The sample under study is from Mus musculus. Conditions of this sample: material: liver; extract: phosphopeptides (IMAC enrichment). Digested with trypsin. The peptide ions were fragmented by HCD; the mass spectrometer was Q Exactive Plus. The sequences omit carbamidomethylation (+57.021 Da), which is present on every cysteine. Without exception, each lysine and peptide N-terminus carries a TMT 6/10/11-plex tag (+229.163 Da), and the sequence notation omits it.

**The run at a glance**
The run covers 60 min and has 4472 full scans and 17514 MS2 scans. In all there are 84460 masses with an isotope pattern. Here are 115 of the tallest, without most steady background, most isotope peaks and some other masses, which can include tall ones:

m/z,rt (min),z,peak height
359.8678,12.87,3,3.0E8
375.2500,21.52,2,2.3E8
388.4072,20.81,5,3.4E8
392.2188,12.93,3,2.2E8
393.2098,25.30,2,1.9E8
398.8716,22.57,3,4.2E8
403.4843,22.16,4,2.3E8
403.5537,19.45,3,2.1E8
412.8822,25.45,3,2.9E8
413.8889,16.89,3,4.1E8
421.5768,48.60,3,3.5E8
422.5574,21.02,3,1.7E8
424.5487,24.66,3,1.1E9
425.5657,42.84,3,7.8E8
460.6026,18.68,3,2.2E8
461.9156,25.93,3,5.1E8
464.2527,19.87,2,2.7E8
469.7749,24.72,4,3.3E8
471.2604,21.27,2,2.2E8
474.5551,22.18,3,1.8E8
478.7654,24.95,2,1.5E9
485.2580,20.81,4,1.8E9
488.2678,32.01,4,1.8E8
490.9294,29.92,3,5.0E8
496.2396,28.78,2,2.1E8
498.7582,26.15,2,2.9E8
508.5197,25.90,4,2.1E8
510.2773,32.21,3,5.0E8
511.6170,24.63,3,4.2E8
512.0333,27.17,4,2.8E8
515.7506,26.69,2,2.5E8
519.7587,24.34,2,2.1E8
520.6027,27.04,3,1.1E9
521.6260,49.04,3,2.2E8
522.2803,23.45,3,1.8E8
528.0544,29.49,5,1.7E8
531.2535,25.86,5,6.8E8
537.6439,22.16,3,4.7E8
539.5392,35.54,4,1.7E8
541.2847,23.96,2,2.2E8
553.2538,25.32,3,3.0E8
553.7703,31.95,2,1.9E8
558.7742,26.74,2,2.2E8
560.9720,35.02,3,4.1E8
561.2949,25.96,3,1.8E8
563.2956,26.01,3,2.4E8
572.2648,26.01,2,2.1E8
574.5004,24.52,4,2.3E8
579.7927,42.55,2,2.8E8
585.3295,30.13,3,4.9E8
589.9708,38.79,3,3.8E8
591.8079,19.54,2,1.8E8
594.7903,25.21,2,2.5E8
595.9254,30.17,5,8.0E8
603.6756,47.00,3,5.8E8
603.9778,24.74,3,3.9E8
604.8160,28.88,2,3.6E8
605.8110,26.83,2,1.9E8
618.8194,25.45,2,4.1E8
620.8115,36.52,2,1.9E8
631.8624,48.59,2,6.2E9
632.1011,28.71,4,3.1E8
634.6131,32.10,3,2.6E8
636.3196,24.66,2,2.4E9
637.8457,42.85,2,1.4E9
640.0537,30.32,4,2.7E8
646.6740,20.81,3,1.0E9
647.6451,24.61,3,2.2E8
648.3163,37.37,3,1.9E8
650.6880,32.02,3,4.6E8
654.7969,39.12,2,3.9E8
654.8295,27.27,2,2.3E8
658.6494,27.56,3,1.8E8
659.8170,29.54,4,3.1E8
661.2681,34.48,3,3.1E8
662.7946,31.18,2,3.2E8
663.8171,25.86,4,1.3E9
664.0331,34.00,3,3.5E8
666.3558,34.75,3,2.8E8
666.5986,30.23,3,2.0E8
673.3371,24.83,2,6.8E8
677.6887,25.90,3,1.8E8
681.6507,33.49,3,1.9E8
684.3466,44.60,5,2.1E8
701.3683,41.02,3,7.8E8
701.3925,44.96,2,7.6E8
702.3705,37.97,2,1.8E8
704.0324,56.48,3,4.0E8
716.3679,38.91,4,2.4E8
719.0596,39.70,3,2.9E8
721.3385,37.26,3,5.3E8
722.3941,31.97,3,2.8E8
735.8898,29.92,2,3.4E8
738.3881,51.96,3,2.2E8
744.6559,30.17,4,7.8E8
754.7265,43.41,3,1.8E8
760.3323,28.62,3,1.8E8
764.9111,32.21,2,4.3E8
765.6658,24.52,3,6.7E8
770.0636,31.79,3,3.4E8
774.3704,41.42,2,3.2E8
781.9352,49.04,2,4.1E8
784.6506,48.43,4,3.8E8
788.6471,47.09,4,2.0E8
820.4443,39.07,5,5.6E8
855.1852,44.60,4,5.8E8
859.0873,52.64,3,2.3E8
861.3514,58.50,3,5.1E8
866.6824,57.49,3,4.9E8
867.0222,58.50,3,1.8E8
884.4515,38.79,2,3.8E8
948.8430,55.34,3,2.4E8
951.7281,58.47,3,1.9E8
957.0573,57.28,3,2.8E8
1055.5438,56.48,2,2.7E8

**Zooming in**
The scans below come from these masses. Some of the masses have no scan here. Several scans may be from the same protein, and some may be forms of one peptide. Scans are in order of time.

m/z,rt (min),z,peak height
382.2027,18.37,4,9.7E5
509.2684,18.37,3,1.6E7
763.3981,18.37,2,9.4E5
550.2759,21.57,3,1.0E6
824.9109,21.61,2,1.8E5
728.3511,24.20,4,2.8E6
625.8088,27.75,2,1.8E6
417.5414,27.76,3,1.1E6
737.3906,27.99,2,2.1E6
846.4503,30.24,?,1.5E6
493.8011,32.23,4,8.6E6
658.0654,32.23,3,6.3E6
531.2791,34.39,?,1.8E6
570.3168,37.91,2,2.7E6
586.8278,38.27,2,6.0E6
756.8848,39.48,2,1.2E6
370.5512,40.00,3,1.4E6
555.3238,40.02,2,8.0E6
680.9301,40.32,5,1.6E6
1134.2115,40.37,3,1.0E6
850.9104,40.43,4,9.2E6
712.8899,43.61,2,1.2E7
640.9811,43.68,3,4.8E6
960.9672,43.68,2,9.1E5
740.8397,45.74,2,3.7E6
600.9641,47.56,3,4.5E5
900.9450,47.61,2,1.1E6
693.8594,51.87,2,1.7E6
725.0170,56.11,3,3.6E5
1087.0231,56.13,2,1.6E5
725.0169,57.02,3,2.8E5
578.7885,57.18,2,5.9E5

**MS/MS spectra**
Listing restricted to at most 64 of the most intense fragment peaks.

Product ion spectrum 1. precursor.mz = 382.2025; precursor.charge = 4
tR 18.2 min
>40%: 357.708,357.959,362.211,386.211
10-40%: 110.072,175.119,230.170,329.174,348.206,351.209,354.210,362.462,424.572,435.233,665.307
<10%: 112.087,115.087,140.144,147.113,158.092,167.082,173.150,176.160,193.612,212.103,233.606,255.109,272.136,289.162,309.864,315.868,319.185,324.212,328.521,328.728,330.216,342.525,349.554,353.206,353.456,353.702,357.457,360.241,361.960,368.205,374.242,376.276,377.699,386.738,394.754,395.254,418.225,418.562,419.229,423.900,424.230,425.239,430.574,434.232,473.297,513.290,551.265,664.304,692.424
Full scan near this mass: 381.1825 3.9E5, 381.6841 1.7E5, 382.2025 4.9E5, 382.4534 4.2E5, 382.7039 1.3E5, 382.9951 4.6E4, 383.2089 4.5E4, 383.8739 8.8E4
Sequence: S(+79.97)KDRDPNR
Chance of being right: 99%
From: RNA-binding protein 27 (Rbm27, Q5SFM8)
Fragment ions: p-H3PO4++++ at 357.708; p-H3PO4++++ isotope at 357.959; y3 at 386.211; y1 at 175.119; b3++ at 435.233; y5++ at 329.174; whole tag at 230.170; imm. R-NH3 at 112.087; y2-NH3 at 272.136; y2 at 289.162; y3-H2O at 368.205; b4+++ at 342.525; b4++ at 513.290; b2-H3PO4++ at 328.728; p-H2O++++ at 377.699; y1-NH3 at 158.092; y3++ at 193.612

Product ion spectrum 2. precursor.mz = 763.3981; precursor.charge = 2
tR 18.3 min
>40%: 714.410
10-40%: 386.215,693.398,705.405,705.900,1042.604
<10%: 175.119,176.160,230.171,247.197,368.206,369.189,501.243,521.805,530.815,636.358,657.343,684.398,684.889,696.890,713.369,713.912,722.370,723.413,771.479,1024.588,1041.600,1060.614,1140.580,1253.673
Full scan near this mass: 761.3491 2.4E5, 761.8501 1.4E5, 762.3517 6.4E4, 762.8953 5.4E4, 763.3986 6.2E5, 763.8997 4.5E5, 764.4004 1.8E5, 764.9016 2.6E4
Sequence: S(+79.97)KDRDPNR
Chance of being right: 99%
From: RNA-binding protein 27 (Rbm27, Q5SFM8)
Fragment ions: p-H3PO4++ at 714.410; y3 at 386.215; b5-H3PO4 at 1042.604; b3-H3PO4 at 771.479; y1 at 175.119; y5 at 657.343; y4 at 501.243; y3-H2O at 368.206; b5 at 1140.580; whole tag at 230.171; y3-NH3 at 369.189; b5-H3PO4++ at 521.805

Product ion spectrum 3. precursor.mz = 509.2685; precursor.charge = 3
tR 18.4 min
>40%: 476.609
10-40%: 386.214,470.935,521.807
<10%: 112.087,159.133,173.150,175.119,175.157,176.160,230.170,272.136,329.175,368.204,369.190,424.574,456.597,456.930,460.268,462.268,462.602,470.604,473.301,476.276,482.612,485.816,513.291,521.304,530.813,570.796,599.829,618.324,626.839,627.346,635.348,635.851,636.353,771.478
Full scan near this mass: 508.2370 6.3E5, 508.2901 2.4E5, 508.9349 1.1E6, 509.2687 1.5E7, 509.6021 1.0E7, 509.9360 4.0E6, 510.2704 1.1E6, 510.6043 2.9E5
The same neutral mass as scan 1, in a different charge state and at about the same time. Shared peaks include scan 1's y1, y3 and y5++.
Sequence: S(+79.97)KDRDPNR
Chance of being right: 99%
From: RNA-binding protein 27 (Rbm27, Q5SFM8)
Fragment ions: p-H3PO4+++ at 476.609; y3 at 386.214; b5-H3PO4++ at 521.807; y1 at 175.119; b7-H3PO4++ at 627.346; y5++ at 329.175; y2-NH3 at 272.136; y3-NH3 at 369.190; b5++ at 570.796; imm. R-NH3 at 112.087; whole tag at 230.170; y3-H2O at 368.204; b3-H3PO4 at 771.478

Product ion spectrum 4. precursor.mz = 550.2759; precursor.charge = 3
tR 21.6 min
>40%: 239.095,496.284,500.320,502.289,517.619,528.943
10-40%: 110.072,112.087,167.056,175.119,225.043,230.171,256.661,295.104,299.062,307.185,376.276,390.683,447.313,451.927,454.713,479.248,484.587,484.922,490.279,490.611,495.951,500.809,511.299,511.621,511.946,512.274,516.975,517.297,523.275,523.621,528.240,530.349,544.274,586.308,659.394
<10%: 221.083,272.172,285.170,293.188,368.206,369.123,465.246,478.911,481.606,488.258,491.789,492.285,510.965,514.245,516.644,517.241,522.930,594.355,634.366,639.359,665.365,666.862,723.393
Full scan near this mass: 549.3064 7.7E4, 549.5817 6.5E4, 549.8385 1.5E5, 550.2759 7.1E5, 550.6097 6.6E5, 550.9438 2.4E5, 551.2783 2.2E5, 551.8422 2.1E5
Sequence: RGS(+79.97)TSQEM(+15.99)AK
Chance of being right: 90%
Also possible: RGST(+79.97)SQEM(+15.99)AK (10%)
The site of the modification is ambiguous.
From: Biorientation of chromosomes in cell division protein 1-like 1 (Bod1l, E9Q6J5)
Fragment ions (best match): p-H3PO4+++ at 517.619; p-CH4SO+++ at 528.943; whole tag at 230.171; y2 at 447.313; y3-CH4SO at 530.349; y1 at 376.276; b3-H3PO4++ at 256.661; b7-H3PO4++ at 479.248; b4-H3PO4++ at 307.185; b6-H2O++ at 454.713; y4-CH4SO at 659.394; b7++ at 528.240; imm. R-NH3 at 112.087; b5-H2O++ at 390.683; p-H2O+++ at 544.274; y3 at 594.355; y4 at 723.393

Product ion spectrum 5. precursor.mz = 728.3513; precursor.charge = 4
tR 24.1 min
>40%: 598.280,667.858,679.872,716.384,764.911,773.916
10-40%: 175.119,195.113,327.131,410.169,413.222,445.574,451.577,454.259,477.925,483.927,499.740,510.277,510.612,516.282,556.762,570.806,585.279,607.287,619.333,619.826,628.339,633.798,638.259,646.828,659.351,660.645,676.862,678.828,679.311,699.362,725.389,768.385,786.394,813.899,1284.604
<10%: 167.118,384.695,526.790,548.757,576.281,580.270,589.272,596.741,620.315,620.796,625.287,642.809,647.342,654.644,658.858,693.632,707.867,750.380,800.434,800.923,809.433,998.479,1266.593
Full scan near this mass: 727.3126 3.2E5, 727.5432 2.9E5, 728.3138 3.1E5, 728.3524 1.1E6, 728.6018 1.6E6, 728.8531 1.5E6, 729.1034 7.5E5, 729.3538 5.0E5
Sequence: SHSGTSPDNTAPPPPPPRPQPS(+79.97)HSR
Chance of being right: 50%
Also possible: SHSGTSPDNTAPPPPPPRPQPSHS(+79.97)R (45%)
The site of the modification is ambiguous.
From: RalBP1-associated Eps domain-containing protein 1 (Reps1, O54916)
Fragment ions (best match): y14-H3PO4++ at 764.911; y12-H3PO4++ at 667.858; y13-H3PO4++ at 716.384; b10-H2O++ at 598.280; b6 at 786.394; y11-H3PO4++ at 619.333; internal PP at 195.113; b6-H2O at 768.385; b10++ at 607.287; b9++ at 556.762; y1 at 175.119; b11 at 1284.604; b11-H2O++ at 633.798; y10-H3PO4++ at 570.806; b5 at 699.362; b8++ at 499.740; internal PDN at 327.131; b2 at 454.259; y14++ at 813.899; b6-H2O++ at 384.695; internal PP-CO at 167.118; y15-H3PO4++ at 800.434; b11++ at 642.809; b11-H2O at 1266.593; b8 at 998.479

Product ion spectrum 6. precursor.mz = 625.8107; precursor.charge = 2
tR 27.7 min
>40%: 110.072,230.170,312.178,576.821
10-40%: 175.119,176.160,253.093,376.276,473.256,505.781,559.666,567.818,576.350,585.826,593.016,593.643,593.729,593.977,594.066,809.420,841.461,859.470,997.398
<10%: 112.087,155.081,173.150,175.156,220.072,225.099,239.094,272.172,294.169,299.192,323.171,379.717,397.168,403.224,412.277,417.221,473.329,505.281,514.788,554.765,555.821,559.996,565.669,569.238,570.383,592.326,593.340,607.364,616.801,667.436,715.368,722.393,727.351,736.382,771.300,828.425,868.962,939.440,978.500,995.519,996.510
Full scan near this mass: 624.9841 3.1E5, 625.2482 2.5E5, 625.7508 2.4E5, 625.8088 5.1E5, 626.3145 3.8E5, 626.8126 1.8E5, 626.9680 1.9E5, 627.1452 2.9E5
Sequence: S(+79.97)LVSQDHR
Chance of being right: 98%
From: Rho guanine nucleotide exchange factor 10 (Arhgef10, Q8C033)
Fragment ions: y2 at 312.178; p-H3PO4++ at 576.821; imm. H at 110.072; whole tag at 230.170; y1 at 175.119; b6-H3PO4 at 841.461; b6 at 939.440; p-H2O++ at 616.801; imm. R-NH3 at 112.087; b1 at 397.168; b2-H3PO4 at 412.277; y2-H2O at 294.169

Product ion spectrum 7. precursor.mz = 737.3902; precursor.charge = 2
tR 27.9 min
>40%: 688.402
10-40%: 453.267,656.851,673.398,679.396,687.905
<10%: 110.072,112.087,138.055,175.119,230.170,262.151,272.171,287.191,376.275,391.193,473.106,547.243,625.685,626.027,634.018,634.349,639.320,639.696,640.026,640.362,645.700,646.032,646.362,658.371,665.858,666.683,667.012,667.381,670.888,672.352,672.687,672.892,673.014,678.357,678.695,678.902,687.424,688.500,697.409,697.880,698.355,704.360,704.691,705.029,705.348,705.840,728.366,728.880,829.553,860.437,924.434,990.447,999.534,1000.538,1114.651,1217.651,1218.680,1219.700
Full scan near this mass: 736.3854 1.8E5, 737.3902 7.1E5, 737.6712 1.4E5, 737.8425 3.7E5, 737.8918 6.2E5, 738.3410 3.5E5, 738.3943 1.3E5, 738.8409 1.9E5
Sequence: KLES(+79.97)SESR
Chance of being right: 50%
Also possible: KLESS(+79.97)ESR (45%)
The site of the modification is ambiguous.
From: Prelamin-A/C (Lmna, P48678)
Fragment ions (best match): p-H3PO4++ at 688.402; whole tag at 230.170; y2 at 262.151; y1 at 175.119; imm. R-NH3 at 112.087; b3 at 829.553; b6-H3PO4 at 1114.651; y5-H3PO4 at 547.243; y3 at 391.193; p-NH3++ at 728.880

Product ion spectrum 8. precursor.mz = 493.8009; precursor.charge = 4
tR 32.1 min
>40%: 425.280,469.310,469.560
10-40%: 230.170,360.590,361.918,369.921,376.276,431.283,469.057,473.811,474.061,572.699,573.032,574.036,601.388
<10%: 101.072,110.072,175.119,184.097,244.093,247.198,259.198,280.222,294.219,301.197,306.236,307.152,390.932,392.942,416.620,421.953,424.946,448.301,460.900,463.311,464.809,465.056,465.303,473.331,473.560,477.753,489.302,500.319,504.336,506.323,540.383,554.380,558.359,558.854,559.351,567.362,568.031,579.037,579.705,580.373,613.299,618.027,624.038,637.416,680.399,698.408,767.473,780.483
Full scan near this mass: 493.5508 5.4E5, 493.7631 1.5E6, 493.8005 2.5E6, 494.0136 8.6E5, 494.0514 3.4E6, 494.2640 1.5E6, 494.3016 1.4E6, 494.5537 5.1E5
Sequence: KKYPS(+79.97)PQK
Chance of being right: 98%
From: RNA-binding protein 27 (Rbm27, Q5SFM8)
Fragment ions: p-H3PO4++++ at 469.310; p-H3PO4++++ isotope at 469.560; y3 at 601.388; whole tag at 230.170; b3+++ at 369.921; y1 at 376.276; y2 at 504.336; b3++ at 554.380; y3++ at 301.197; b5-H3PO4++ at 637.416; b1++ at 294.219; p-H2O++++ at 489.302; imm. Q at 101.072

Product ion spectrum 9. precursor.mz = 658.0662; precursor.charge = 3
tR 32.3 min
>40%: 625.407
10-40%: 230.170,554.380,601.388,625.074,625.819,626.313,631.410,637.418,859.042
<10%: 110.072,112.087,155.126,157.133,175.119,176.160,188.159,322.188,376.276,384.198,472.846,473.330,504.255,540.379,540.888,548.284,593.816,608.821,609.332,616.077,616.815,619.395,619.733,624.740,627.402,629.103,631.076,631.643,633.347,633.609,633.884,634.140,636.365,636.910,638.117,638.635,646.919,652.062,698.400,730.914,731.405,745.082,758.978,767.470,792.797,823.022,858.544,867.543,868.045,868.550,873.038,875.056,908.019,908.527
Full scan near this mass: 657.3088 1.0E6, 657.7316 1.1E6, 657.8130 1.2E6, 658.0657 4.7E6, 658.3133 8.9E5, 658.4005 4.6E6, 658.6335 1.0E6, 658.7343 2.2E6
The same neutral mass as scan 8, at another charge and at about the same time. Recurring here: scan 8's b3++, y1 and y3.
Sequence: KKYPS(+79.97)PQK
Chance of being right: 90%
From: RNA-binding protein 27 (Rbm27, Q5SFM8)
Fragment ions: p-H3PO4+++ at 625.407; b5-H3PO4++ at 637.418; y3 at 601.388; whole tag at 230.170; b3++ at 554.380; y1 at 376.276; y5-H3PO4 at 767.470; b2++ at 472.846; p-H2O+++ at 652.062

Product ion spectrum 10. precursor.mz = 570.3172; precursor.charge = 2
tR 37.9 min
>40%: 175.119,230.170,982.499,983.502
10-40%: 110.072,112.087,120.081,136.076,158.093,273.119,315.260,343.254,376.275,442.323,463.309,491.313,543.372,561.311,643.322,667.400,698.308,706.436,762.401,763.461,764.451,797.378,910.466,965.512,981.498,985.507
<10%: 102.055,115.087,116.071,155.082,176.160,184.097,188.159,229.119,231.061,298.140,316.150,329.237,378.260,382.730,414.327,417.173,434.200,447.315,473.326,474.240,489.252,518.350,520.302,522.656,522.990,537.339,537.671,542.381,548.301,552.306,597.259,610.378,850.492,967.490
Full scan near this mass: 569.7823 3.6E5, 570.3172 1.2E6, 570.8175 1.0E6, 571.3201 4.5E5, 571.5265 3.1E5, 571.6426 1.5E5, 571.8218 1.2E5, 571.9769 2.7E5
Sequence: LVTYGSDR
Chance of being right: 99%
From: Propionyl-CoA carboxylase alpha chain, mitochondrial (Pcca, Q91ZA3)
Fragment ions: y1 at 175.119; whole tag at 230.170; b2 at 442.323; b7 at 965.512; b1 at 343.254; y7 at 797.378; b3 at 543.372; y1-NH3 at 158.093; a1 at 315.260; y6 at 698.308; imm. Y at 136.076; b5 at 763.461; b4 at 706.436; p-H2O++ at 561.311; imm. R-NH3 at 112.087; y2-NH3 at 273.119; b6 at 850.492; y5 at 597.259; a2 at 414.327; y4 at 434.200; y4-NH3 at 417.173

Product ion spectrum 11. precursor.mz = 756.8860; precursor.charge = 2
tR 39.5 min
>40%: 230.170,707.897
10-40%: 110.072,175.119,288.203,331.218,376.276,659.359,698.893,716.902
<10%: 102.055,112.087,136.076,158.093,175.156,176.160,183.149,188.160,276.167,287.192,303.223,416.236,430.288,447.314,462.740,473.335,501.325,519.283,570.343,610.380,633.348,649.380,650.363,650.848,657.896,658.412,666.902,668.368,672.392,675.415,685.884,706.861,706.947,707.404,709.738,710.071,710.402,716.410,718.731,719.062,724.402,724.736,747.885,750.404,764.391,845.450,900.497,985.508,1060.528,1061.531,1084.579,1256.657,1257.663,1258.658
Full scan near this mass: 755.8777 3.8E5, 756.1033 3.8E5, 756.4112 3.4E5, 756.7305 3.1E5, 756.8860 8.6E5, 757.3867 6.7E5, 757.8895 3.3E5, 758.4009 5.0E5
Sequence: TVAS(+79.97)AATANEIR
Chance of being right: 99%
From: RalBP1-associated Eps domain-containing protein 1 (Reps1, O54916)
Fragment ions: p-H3PO4++ at 707.897; whole tag at 230.170; y1 at 175.119; b1 at 331.218; y2 at 288.203; a3 at 473.335; b2 at 430.288; p-H2O++ at 747.885; b4-H3PO4 at 570.343; imm. E at 102.055; y10-H3PO4 at 985.508; y8 at 845.450; y11-H3PO4 at 1084.579; b3 at 501.325; imm. R-NH3 at 112.087; a1 at 303.223; y1-NH3 at 158.093

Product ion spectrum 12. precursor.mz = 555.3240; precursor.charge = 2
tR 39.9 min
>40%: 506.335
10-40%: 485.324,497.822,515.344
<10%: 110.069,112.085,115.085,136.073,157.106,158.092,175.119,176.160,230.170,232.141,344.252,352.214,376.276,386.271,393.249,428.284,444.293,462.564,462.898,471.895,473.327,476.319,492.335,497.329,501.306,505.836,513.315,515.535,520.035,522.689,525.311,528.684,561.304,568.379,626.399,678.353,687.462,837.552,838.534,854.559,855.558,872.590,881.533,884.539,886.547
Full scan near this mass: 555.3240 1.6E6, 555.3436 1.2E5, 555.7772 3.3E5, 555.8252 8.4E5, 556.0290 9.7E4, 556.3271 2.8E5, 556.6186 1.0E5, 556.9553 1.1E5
Sequence: RLS(+79.97)VLGR
Chance of being right: 90%
Also possible: RLS(+79.97)VIGR (10%)
These differ only by I and L, which have the same mass.
From: Biorientation of chromosomes in cell division protein 1-like 1 (Bod1l, E9Q6J5) (or a close relative)
Fragment ions (best match): p-H3PO4++ at 506.335; whole tag at 230.170; y1 at 175.119; b1 at 386.271; y6-H3PO4 at 626.399; y2 at 232.141; b3-H3PO4 at 568.379; y4 at 444.293; y5-H3PO4 at 513.315; y1-NH3 at 158.092; b6-H3PO4 at 837.552

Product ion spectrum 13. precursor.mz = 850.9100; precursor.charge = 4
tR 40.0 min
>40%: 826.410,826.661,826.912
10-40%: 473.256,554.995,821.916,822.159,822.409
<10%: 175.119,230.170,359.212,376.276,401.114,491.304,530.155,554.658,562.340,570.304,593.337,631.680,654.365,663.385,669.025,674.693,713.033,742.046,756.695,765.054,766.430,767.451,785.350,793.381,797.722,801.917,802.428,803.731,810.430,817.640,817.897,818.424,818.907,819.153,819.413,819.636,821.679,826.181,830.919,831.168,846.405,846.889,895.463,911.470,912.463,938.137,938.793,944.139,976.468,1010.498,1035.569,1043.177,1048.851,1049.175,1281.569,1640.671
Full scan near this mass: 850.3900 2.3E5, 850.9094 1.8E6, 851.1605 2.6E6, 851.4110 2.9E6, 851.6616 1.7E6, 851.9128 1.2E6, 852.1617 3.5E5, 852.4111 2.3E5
Sequence: ENPPVEDSS(+79.97)DEDDKRNPGNLYDK
Chance of being right: 50%
Also possible: ENPPVEDS(+79.97)SDEDDKRNPGNLYDK (45%)
The site of the modification is ambiguous.
From: Dolichyl-diphosphooligosaccharide--protein glycosyltransferase subunit STT3B (Stt3b, Q3TDQ1)
Fragment ions (best match): p-H3PO4++++ isotope at 826.661; p-H3PO4++++ 2nd isotope at 826.912; p-H3PO4++++ at 826.410; y10+++ at 554.995; b2 at 473.256; y1 at 376.276; whole tag at 230.170; y13+++ at 674.693; y11+++ at 593.337; b7 at 1010.498; b1 at 359.212; y3 at 654.365; p-H2O++++ at 846.405; y2 at 491.304; y14+++ at 713.033; y7 at 1035.569; y12+++ at 631.680; b13-H3PO4 at 1640.671; b5 at 766.430; y4 at 767.451; b10-H3PO4 at 1281.569; b3 at 570.304

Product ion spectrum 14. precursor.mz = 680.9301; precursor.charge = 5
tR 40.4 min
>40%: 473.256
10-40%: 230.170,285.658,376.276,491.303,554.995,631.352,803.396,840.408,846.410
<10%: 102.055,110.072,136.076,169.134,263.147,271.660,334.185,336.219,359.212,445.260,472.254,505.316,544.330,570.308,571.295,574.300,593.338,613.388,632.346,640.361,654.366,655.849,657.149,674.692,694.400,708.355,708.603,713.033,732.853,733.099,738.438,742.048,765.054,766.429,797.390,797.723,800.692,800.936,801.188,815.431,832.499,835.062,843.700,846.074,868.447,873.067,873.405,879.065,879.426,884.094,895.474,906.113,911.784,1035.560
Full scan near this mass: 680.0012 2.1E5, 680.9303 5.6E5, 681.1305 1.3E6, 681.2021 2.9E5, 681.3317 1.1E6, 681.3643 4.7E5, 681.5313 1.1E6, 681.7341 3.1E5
Sequence: ENPPVEDS(+79.97)SDEDDKRNPGNLYDK
Chance of being right: 55%
Also possible: ENPPVEDSS(+79.97)DEDDKRNPGNLYDK (45%)
The site of the modification is ambiguous.
From: Dolichyl-diphosphooligosaccharide--protein glycosyltransferase subunit STT3B (Stt3b, Q3TDQ1)
Fragment ions (best match): b2 at 473.256; y2 at 491.303; y1 at 376.276; y10+++ at 554.995; whole tag at 230.170; b5 at 766.429; imm. Y at 136.076; y3 at 654.366; y13+++ at 674.692; b1 at 359.212; a2 at 445.260; b3 at 570.308; imm. E at 102.055; y14+++ at 713.033; y18+++ at 879.065; y15+++ at 742.048; y11+++ at 593.338; a5 at 738.438; y7 at 1035.560; b6 at 895.474

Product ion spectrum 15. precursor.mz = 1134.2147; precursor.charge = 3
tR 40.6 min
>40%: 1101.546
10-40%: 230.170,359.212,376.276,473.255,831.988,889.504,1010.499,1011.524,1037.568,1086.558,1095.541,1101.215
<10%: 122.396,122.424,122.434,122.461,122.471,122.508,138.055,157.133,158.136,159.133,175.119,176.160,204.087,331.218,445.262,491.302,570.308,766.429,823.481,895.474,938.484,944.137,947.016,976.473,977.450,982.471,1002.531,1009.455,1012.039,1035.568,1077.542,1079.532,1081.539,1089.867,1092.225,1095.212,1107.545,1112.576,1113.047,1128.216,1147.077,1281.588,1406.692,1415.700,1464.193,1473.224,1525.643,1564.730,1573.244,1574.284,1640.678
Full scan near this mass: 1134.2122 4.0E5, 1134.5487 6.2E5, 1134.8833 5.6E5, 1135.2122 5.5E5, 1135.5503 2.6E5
Sequence: ENPPVEDS(+79.97)SDEDDKRNPGNLYDK
Chance of being right: 80%
Also possible: ENPPVEDSS(+79.97)DEDDKRNPGNLYDK (20%)
The site of the modification is ambiguous.
From: Dolichyl-diphosphooligosaccharide--protein glycosyltransferase subunit STT3B (Stt3b, Q3TDQ1)
Fragment ions (best match): p-H3PO4+++ at 1101.546; y1 at 376.276; y10++ at 831.988; b2 at 473.255; whole tag at 230.170; b1 at 359.212; b7 at 1010.499; y11++ at 889.504; y16-H3PO4++ at 1147.077; b22-H3PO4++ at 1464.193; y21-H3PO4++ at 1415.700; y7 at 1035.568; b13-H3PO4 at 1640.678; b3 at 570.308; y13-H2O++ at 1002.531; b10-H3PO4 at 1281.588; a1 at 331.218; b6 at 895.474; a2 at 445.262; b5 at 766.429; y12++ at 947.016; p-H2O+++ at 1128.216; y2 at 491.302; b12-H3PO4 at 1525.643; y10-NH3++ at 823.481

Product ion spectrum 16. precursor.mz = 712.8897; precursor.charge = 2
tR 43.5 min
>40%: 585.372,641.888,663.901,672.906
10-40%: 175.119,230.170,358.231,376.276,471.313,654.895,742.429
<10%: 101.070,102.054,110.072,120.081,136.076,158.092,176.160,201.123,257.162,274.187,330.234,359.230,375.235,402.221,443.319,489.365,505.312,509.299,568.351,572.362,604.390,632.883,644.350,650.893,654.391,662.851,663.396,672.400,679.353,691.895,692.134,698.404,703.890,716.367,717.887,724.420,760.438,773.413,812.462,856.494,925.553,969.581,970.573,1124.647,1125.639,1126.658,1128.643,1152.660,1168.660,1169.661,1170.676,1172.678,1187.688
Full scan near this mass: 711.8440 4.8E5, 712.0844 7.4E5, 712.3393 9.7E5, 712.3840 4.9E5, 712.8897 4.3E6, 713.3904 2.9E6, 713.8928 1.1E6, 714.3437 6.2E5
Sequence: QITTS(+79.97)PITVR
Chance of being right: 80%
Also possible: QITT(+79.97)SPITVR (20%)
The site of the modification is ambiguous.
From: Serine/threonine-protein kinase LATS1 (Lats1, Q8BYR2)
Fragment ions (best match): p-H3PO4++ at 663.901; y5 at 585.372; whole tag at 230.170; b5-H3PO4 at 742.429; y1 at 175.119; b1 at 358.231; b2 at 471.313; y3 at 375.235; a1 at 330.234; p-H2O++ at 703.890; b3 at 572.362; y2 at 274.187; y9-H3PO4 at 969.581; y2-NH3 at 257.162; y8-H3PO4 at 856.494; internal TV at 201.123; y6-H3PO4 at 654.391; y1-NH3 at 158.092; imm. Q at 101.070; y5-NH3 at 568.351; a2 at 443.319

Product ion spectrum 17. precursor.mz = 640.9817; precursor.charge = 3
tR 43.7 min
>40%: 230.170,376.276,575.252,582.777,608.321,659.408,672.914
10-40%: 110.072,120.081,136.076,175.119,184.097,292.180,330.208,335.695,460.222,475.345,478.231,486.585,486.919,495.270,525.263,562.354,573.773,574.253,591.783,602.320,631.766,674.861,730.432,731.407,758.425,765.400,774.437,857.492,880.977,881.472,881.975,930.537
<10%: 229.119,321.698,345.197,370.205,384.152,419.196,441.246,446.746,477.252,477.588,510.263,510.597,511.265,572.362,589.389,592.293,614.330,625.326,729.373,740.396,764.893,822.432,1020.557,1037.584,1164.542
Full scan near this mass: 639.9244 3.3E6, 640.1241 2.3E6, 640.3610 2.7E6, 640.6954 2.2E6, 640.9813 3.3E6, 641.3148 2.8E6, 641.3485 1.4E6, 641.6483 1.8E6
Sequence: RQS(+79.97)SSYEDPWK
Chance of being right: 90%
Also possible: RQSS(+79.97)SYEDPWK (10%)
The site of the modification is ambiguous.
From: RalBP1-associated Eps domain-containing protein 1 (Reps1, O54916)
Fragment ions (best match): y3 at 659.408; y1 at 376.276; b8-H3PO4++ at 582.777; whole tag at 230.170; p-H3PO4+++ at 608.321; b8++ at 631.766; imm. Y at 136.076; y2 at 562.354; b3-H3PO4++ at 292.180; y3++ at 330.208; b4-H3PO4++ at 335.695; b7++ at 574.253; b7-H3PO4++ at 525.263; y4 at 774.437; b8-H3PO4 at 1164.542; b5-H2O++ at 419.196

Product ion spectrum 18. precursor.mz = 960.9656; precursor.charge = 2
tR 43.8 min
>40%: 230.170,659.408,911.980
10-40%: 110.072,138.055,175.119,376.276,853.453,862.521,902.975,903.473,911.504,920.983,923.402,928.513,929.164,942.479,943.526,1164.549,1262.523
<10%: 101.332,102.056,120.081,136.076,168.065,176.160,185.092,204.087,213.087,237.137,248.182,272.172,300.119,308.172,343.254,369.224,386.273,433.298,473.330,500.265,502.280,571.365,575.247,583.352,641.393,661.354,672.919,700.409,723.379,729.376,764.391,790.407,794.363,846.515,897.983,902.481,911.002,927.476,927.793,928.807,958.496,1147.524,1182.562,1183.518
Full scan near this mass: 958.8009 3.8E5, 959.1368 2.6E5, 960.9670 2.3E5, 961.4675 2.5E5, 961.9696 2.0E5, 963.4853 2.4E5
Sequence: RQS(+79.97)SSYEDPWK
Chance of being right: 50%
Also possible: RQSS(+79.97)SYEDPWK (25%); RQSSS(+79.97)YEDPWK (20%)
The site of the modification is ambiguous.
From: RalBP1-associated Eps domain-containing protein 1 (Reps1, O54916)
Fragment ions (best match): p-H3PO4++ at 911.980; y3 at 659.408; whole tag at 230.170; y1 at 376.276; b8-H3PO4 at 1164.549; y5 at 903.473; b8 at 1262.523; imm. E at 102.056; b3-H3PO4 at 583.352; b1 at 386.273; y3-H2O at 641.393; imm. Y at 136.076

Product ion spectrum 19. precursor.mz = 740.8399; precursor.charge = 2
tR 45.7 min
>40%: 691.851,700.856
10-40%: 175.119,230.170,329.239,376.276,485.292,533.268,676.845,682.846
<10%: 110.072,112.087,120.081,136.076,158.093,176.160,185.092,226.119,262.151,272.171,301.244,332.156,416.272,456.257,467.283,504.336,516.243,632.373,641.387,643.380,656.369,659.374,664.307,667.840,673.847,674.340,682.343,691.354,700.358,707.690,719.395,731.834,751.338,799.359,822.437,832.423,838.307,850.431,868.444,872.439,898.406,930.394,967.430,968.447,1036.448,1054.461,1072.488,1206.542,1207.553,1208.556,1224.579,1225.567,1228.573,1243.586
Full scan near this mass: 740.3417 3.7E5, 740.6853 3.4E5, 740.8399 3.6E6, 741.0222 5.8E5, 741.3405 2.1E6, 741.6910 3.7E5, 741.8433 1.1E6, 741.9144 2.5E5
Sequence: VSS(+79.97)FSMPSSSR
Chance of being right: 98%
From: Inositol 1,4,5-trisphosphate-gated calcium channel ITPR3 (Itpr3, P70227)
Fragment ions: p-H3PO4++ at 691.851; whole tag at 230.170; y1 at 175.119; y5 at 533.268; b1 at 329.239; b3-H3PO4 at 485.292; a1 at 301.244; y10-H3PO4 at 1054.461; y8 at 898.406; y5-NH3 at 516.243; b6-H3PO4 at 850.431; imm. F at 120.081; y7 at 751.338; b2 at 416.272; b5-H3PO4 at 719.395; p-H2O++ at 731.834; y6 at 664.307; y9-H3PO4 at 967.430; b6-H2O at 930.394; imm. R-NH3 at 112.087; y1-NH3 at 158.093; b5-H2O at 799.359; internal PS at 185.092; y3-NH3 at 332.156; y2 at 262.151

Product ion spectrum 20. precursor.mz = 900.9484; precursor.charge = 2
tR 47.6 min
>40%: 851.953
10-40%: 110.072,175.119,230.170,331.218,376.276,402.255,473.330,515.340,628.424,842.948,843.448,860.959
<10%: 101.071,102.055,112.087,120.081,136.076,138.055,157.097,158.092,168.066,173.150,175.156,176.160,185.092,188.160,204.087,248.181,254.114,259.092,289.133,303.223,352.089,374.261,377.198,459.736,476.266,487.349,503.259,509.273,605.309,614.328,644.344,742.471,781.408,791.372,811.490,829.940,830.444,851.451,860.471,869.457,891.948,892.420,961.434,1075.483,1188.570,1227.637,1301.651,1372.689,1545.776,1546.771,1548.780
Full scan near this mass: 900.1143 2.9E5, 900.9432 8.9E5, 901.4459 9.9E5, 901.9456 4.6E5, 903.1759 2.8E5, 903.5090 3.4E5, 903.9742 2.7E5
Sequence: TALINS(+79.97)TGEEVAMR
Chance of being right: 90%
From: Prelamin-A/C (Lmna, P48678)
Fragment ions: p-H3PO4++ at 851.953; whole tag at 230.170; b3 at 515.340; y1 at 175.119; b2 at 402.255; b4 at 628.424; b1 at 331.218; y8 at 892.420; y10-H3PO4 at 1075.483; y4 at 476.266; b5 at 742.471; y11-H3PO4 at 1188.570; y5 at 605.309; b6-H3PO4 at 811.490; imm. E at 102.055; y3 at 377.198; y13-H3PO4 at 1372.689; y9-H3PO4 at 961.434; y12-H3PO4 at 1301.651; a1 at 303.223; y7 at 791.372; a3 at 487.349; y1-NH3 at 158.092; b10-H3PO4 at 1227.637; y2-NH3 at 289.133; imm. R-NH3 at 112.087; a2 at 374.261; internal EE at 259.092

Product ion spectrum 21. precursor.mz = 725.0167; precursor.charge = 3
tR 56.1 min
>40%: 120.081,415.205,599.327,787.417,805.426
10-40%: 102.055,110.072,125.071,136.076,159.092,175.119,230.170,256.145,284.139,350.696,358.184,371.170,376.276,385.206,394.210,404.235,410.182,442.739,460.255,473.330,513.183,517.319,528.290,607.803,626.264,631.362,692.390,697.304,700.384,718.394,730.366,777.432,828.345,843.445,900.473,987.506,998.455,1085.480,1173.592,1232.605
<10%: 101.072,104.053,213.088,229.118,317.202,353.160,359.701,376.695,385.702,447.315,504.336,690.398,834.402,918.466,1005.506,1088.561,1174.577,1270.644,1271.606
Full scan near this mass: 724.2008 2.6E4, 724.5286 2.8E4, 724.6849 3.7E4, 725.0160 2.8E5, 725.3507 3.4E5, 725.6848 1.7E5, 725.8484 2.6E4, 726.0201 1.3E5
Sequence: SSLNSSPWSGLMALGNS(+79.97)R
Chance of being right: 99%
From: Dolichyl-diphosphooligosaccharide--protein glycosyltransferase subunit STT3B (Stt3b, Q3TDQ1)
Fragment ions: b6 at 805.426; y4-H3PO4 at 415.205; b6-H2O at 787.417; y6-H3PO4 at 599.327; y7-H3PO4 at 730.366; internal PW-CO at 256.145; internal PW at 284.139; whole tag at 230.170; y10-H3PO4 at 987.506; b5 at 718.394; b4 at 631.362; y5-H3PO4 at 528.290; y9-H3PO4 at 900.473; a6 at 777.432; b3 at 517.319; y6 at 697.304; y4 at 513.183; y7 at 828.345; y1 at 175.119; y5 at 626.264; b5-H2O at 700.384; b2 at 404.235; imm. W at 159.092; b10 at 1232.605; y9 at 998.455; y10 at 1085.480; y11-H3PO4 at 1173.592; internal SPW at 371.170; y8-H3PO4 at 843.445; y3-H3PO4 at 358.184; y12-H3PO4 at 1270.644; imm. M at 104.053; b8 at 1088.561; a5 at 690.398; internal SPW-H2O at 353.160; b1 at 317.202

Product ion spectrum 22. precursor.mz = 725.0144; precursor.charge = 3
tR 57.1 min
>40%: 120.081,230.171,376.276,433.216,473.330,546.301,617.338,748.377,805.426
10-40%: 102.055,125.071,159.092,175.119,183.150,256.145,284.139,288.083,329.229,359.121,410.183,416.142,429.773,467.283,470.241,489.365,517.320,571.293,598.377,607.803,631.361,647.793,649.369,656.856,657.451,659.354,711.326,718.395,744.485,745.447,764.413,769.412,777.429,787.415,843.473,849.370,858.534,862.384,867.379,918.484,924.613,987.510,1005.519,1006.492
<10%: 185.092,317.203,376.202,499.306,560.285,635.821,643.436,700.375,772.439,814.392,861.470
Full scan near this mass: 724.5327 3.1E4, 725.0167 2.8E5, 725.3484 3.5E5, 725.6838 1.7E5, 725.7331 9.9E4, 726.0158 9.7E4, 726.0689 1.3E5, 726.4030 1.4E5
The same precursor as scan 21. A modification may sit on another residue here, which would move the fragments between the two sites. Shared peaks include scan 21's b1, b3, b4, b5, b6 and y1.
Sequence: SSLNSSPWS(+79.97)GLMALGNSR
Chance of being right: 55%
Also possible: SSLNSS(+79.97)PWSGLMALGNSR (40%)
The site of the modification is ambiguous.
From: Dolichyl-diphosphooligosaccharide--protein glycosyltransferase subunit STT3B (Stt3b, Q3TDQ1)
Fragment ions (best match): y7 at 748.377; y6 at 617.338; y4 at 433.216; b6 at 805.426; whole tag at 230.171; y5 at 546.301; y9 at 918.484; b6-H2O at 787.415; imm. W at 159.092; y1 at 175.119; b4 at 631.361; b5 at 718.395; b3 at 517.320; a6 at 777.429; y10-H3PO4 at 987.510; y12-H3PO4++ at 635.821; y8 at 861.470; b3-H2O at 499.306; b1 at 317.203

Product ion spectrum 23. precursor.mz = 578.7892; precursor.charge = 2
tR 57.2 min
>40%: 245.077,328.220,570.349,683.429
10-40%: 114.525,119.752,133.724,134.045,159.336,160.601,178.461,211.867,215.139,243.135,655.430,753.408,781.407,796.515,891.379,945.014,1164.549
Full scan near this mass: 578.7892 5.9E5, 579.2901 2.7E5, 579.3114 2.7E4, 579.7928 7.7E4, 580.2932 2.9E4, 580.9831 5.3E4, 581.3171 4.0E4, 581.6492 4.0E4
Sequence: ALSS(+79.97)ILED
Chance of being right: 60%
Also possible: ALS(+79.97)SILED (40%)
The site of the modification is ambiguous.
From: Nucleolar protein 9 (Nop9, Q8BMC4)
Fragment ions (best match): y2-H2O at 245.077; b4-H3PO4 at 570.349; b5-H3PO4 at 683.429; internal LE at 243.135; y1 at 134.045; b5 at 781.407; b6-H3PO4 at 796.515; a5 at 753.408; internal LE-CO at 215.139

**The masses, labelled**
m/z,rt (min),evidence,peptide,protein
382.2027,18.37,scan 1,S(+79.97)KDRDPNR,Rbm27
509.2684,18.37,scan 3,S(+79.97)KDRDPNR,Rbm27
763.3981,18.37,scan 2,S(+79.97)KDRDPNR,Rbm27
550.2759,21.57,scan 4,RGS(+79.97)TSQEM(+15.99)AK (site uncertain),Bod1l
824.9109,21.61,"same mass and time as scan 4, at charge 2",RGS(+79.97)TSQEM(+15.99)AK (site uncertain),Bod1l
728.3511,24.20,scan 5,SHSGTSPDNTAPPPPPPRPQPS(+79.97)HSR (site uncertain),Reps1
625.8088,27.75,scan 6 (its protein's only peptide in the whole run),S(+79.97)LVSQDHR,Arhgef10 (rests on one peptide)
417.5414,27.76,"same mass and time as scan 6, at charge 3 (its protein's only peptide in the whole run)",S(+79.97)LVSQDHR,Arhgef10 (rests on one peptide)
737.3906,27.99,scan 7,KLES(+79.97)SESR (site uncertain),Lmna
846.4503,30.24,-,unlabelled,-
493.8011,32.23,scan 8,KKYPS(+79.97)PQK,Rbm27
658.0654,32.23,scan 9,KKYPS(+79.97)PQK,Rbm27
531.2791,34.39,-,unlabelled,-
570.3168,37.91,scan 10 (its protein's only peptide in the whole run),LVTYGSDR,Pcca (rests on one peptide)
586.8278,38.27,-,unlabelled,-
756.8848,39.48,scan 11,TVAS(+79.97)AATANEIR,Reps1
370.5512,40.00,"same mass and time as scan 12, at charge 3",RLS(+79.97)VLGR,Bod1l (or a close relative)
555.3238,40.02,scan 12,RLS(+79.97)VLGR,Bod1l (or a close relative)
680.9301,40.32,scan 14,ENPPVEDS(+79.97)SDEDDKRNPGNLYDK (site uncertain),Stt3b
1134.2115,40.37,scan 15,ENPPVEDS(+79.97)SDEDDKRNPGNLYDK (site uncertain),Stt3b
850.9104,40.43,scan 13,ENPPVEDSS(+79.97)DEDDKRNPGNLYDK (site uncertain),Stt3b
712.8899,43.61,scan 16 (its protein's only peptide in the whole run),QITTS(+79.97)PITVR (site uncertain),Lats1 (rests on one peptide)
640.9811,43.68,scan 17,RQS(+79.97)SSYEDPWK (site uncertain),Reps1
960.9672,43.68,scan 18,RQS(+79.97)SSYEDPWK (site uncertain),Reps1
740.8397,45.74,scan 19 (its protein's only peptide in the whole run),VSS(+79.97)FSMPSSSR,Itpr3 (rests on one peptide)
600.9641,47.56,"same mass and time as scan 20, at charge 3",TALINS(+79.97)TGEEVAMR,Lmna
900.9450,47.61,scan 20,TALINS(+79.97)TGEEVAMR,Lmna
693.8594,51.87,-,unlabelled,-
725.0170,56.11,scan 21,SSLNSSPWSGLMALGNS(+79.97)R,Stt3b
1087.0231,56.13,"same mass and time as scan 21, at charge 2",SSLNSSPWSGLMALGNS(+79.97)R,Stt3b
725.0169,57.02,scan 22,SSLNSSPWS(+79.97)GLMALGNSR (site uncertain),Stt3b
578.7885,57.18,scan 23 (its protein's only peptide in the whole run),ALSS(+79.97)ILED (site uncertain),Nop9 (rests on one peptide)

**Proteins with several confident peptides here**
- Scans 1, 2, 3, 8 and 9: 2 peptides of RNA-binding protein 27 (Rbm27, Q5SFM8). These scans cover residues 116-123 and 187-194 of its 1060 residues.
- Scans 4 and 12: 2 peptides of Biorientation of chromosomes in cell division protein 1-like 1 (Bod1l, E9Q6J5). These scans cover residues 793-799 and 1069-1078 of its 3032 residues. 1 of the peptides could also come from a close relative.
- Scans 5, 11, 17 and 18: 3 peptides of RalBP1-associated Eps domain-containing protein 1 (Reps1, O54916). These scans cover residues 258-280 and 534-558 of its 795 residues.
- Scans 7 and 20: 2 peptides of Prelamin-A/C (Lmna, P48678). These scans cover residues 420-427 and 528-541 of its 665 residues.
- Scans 13, 14, 15, 21 and 22: 2 peptides of Dolichyl-diphosphooligosaccharide--protein glycosyltransferase subunit STT3B (Stt3b, Q3TDQ1). These scans cover residues 13-30 and 488-510 of its 823 residues.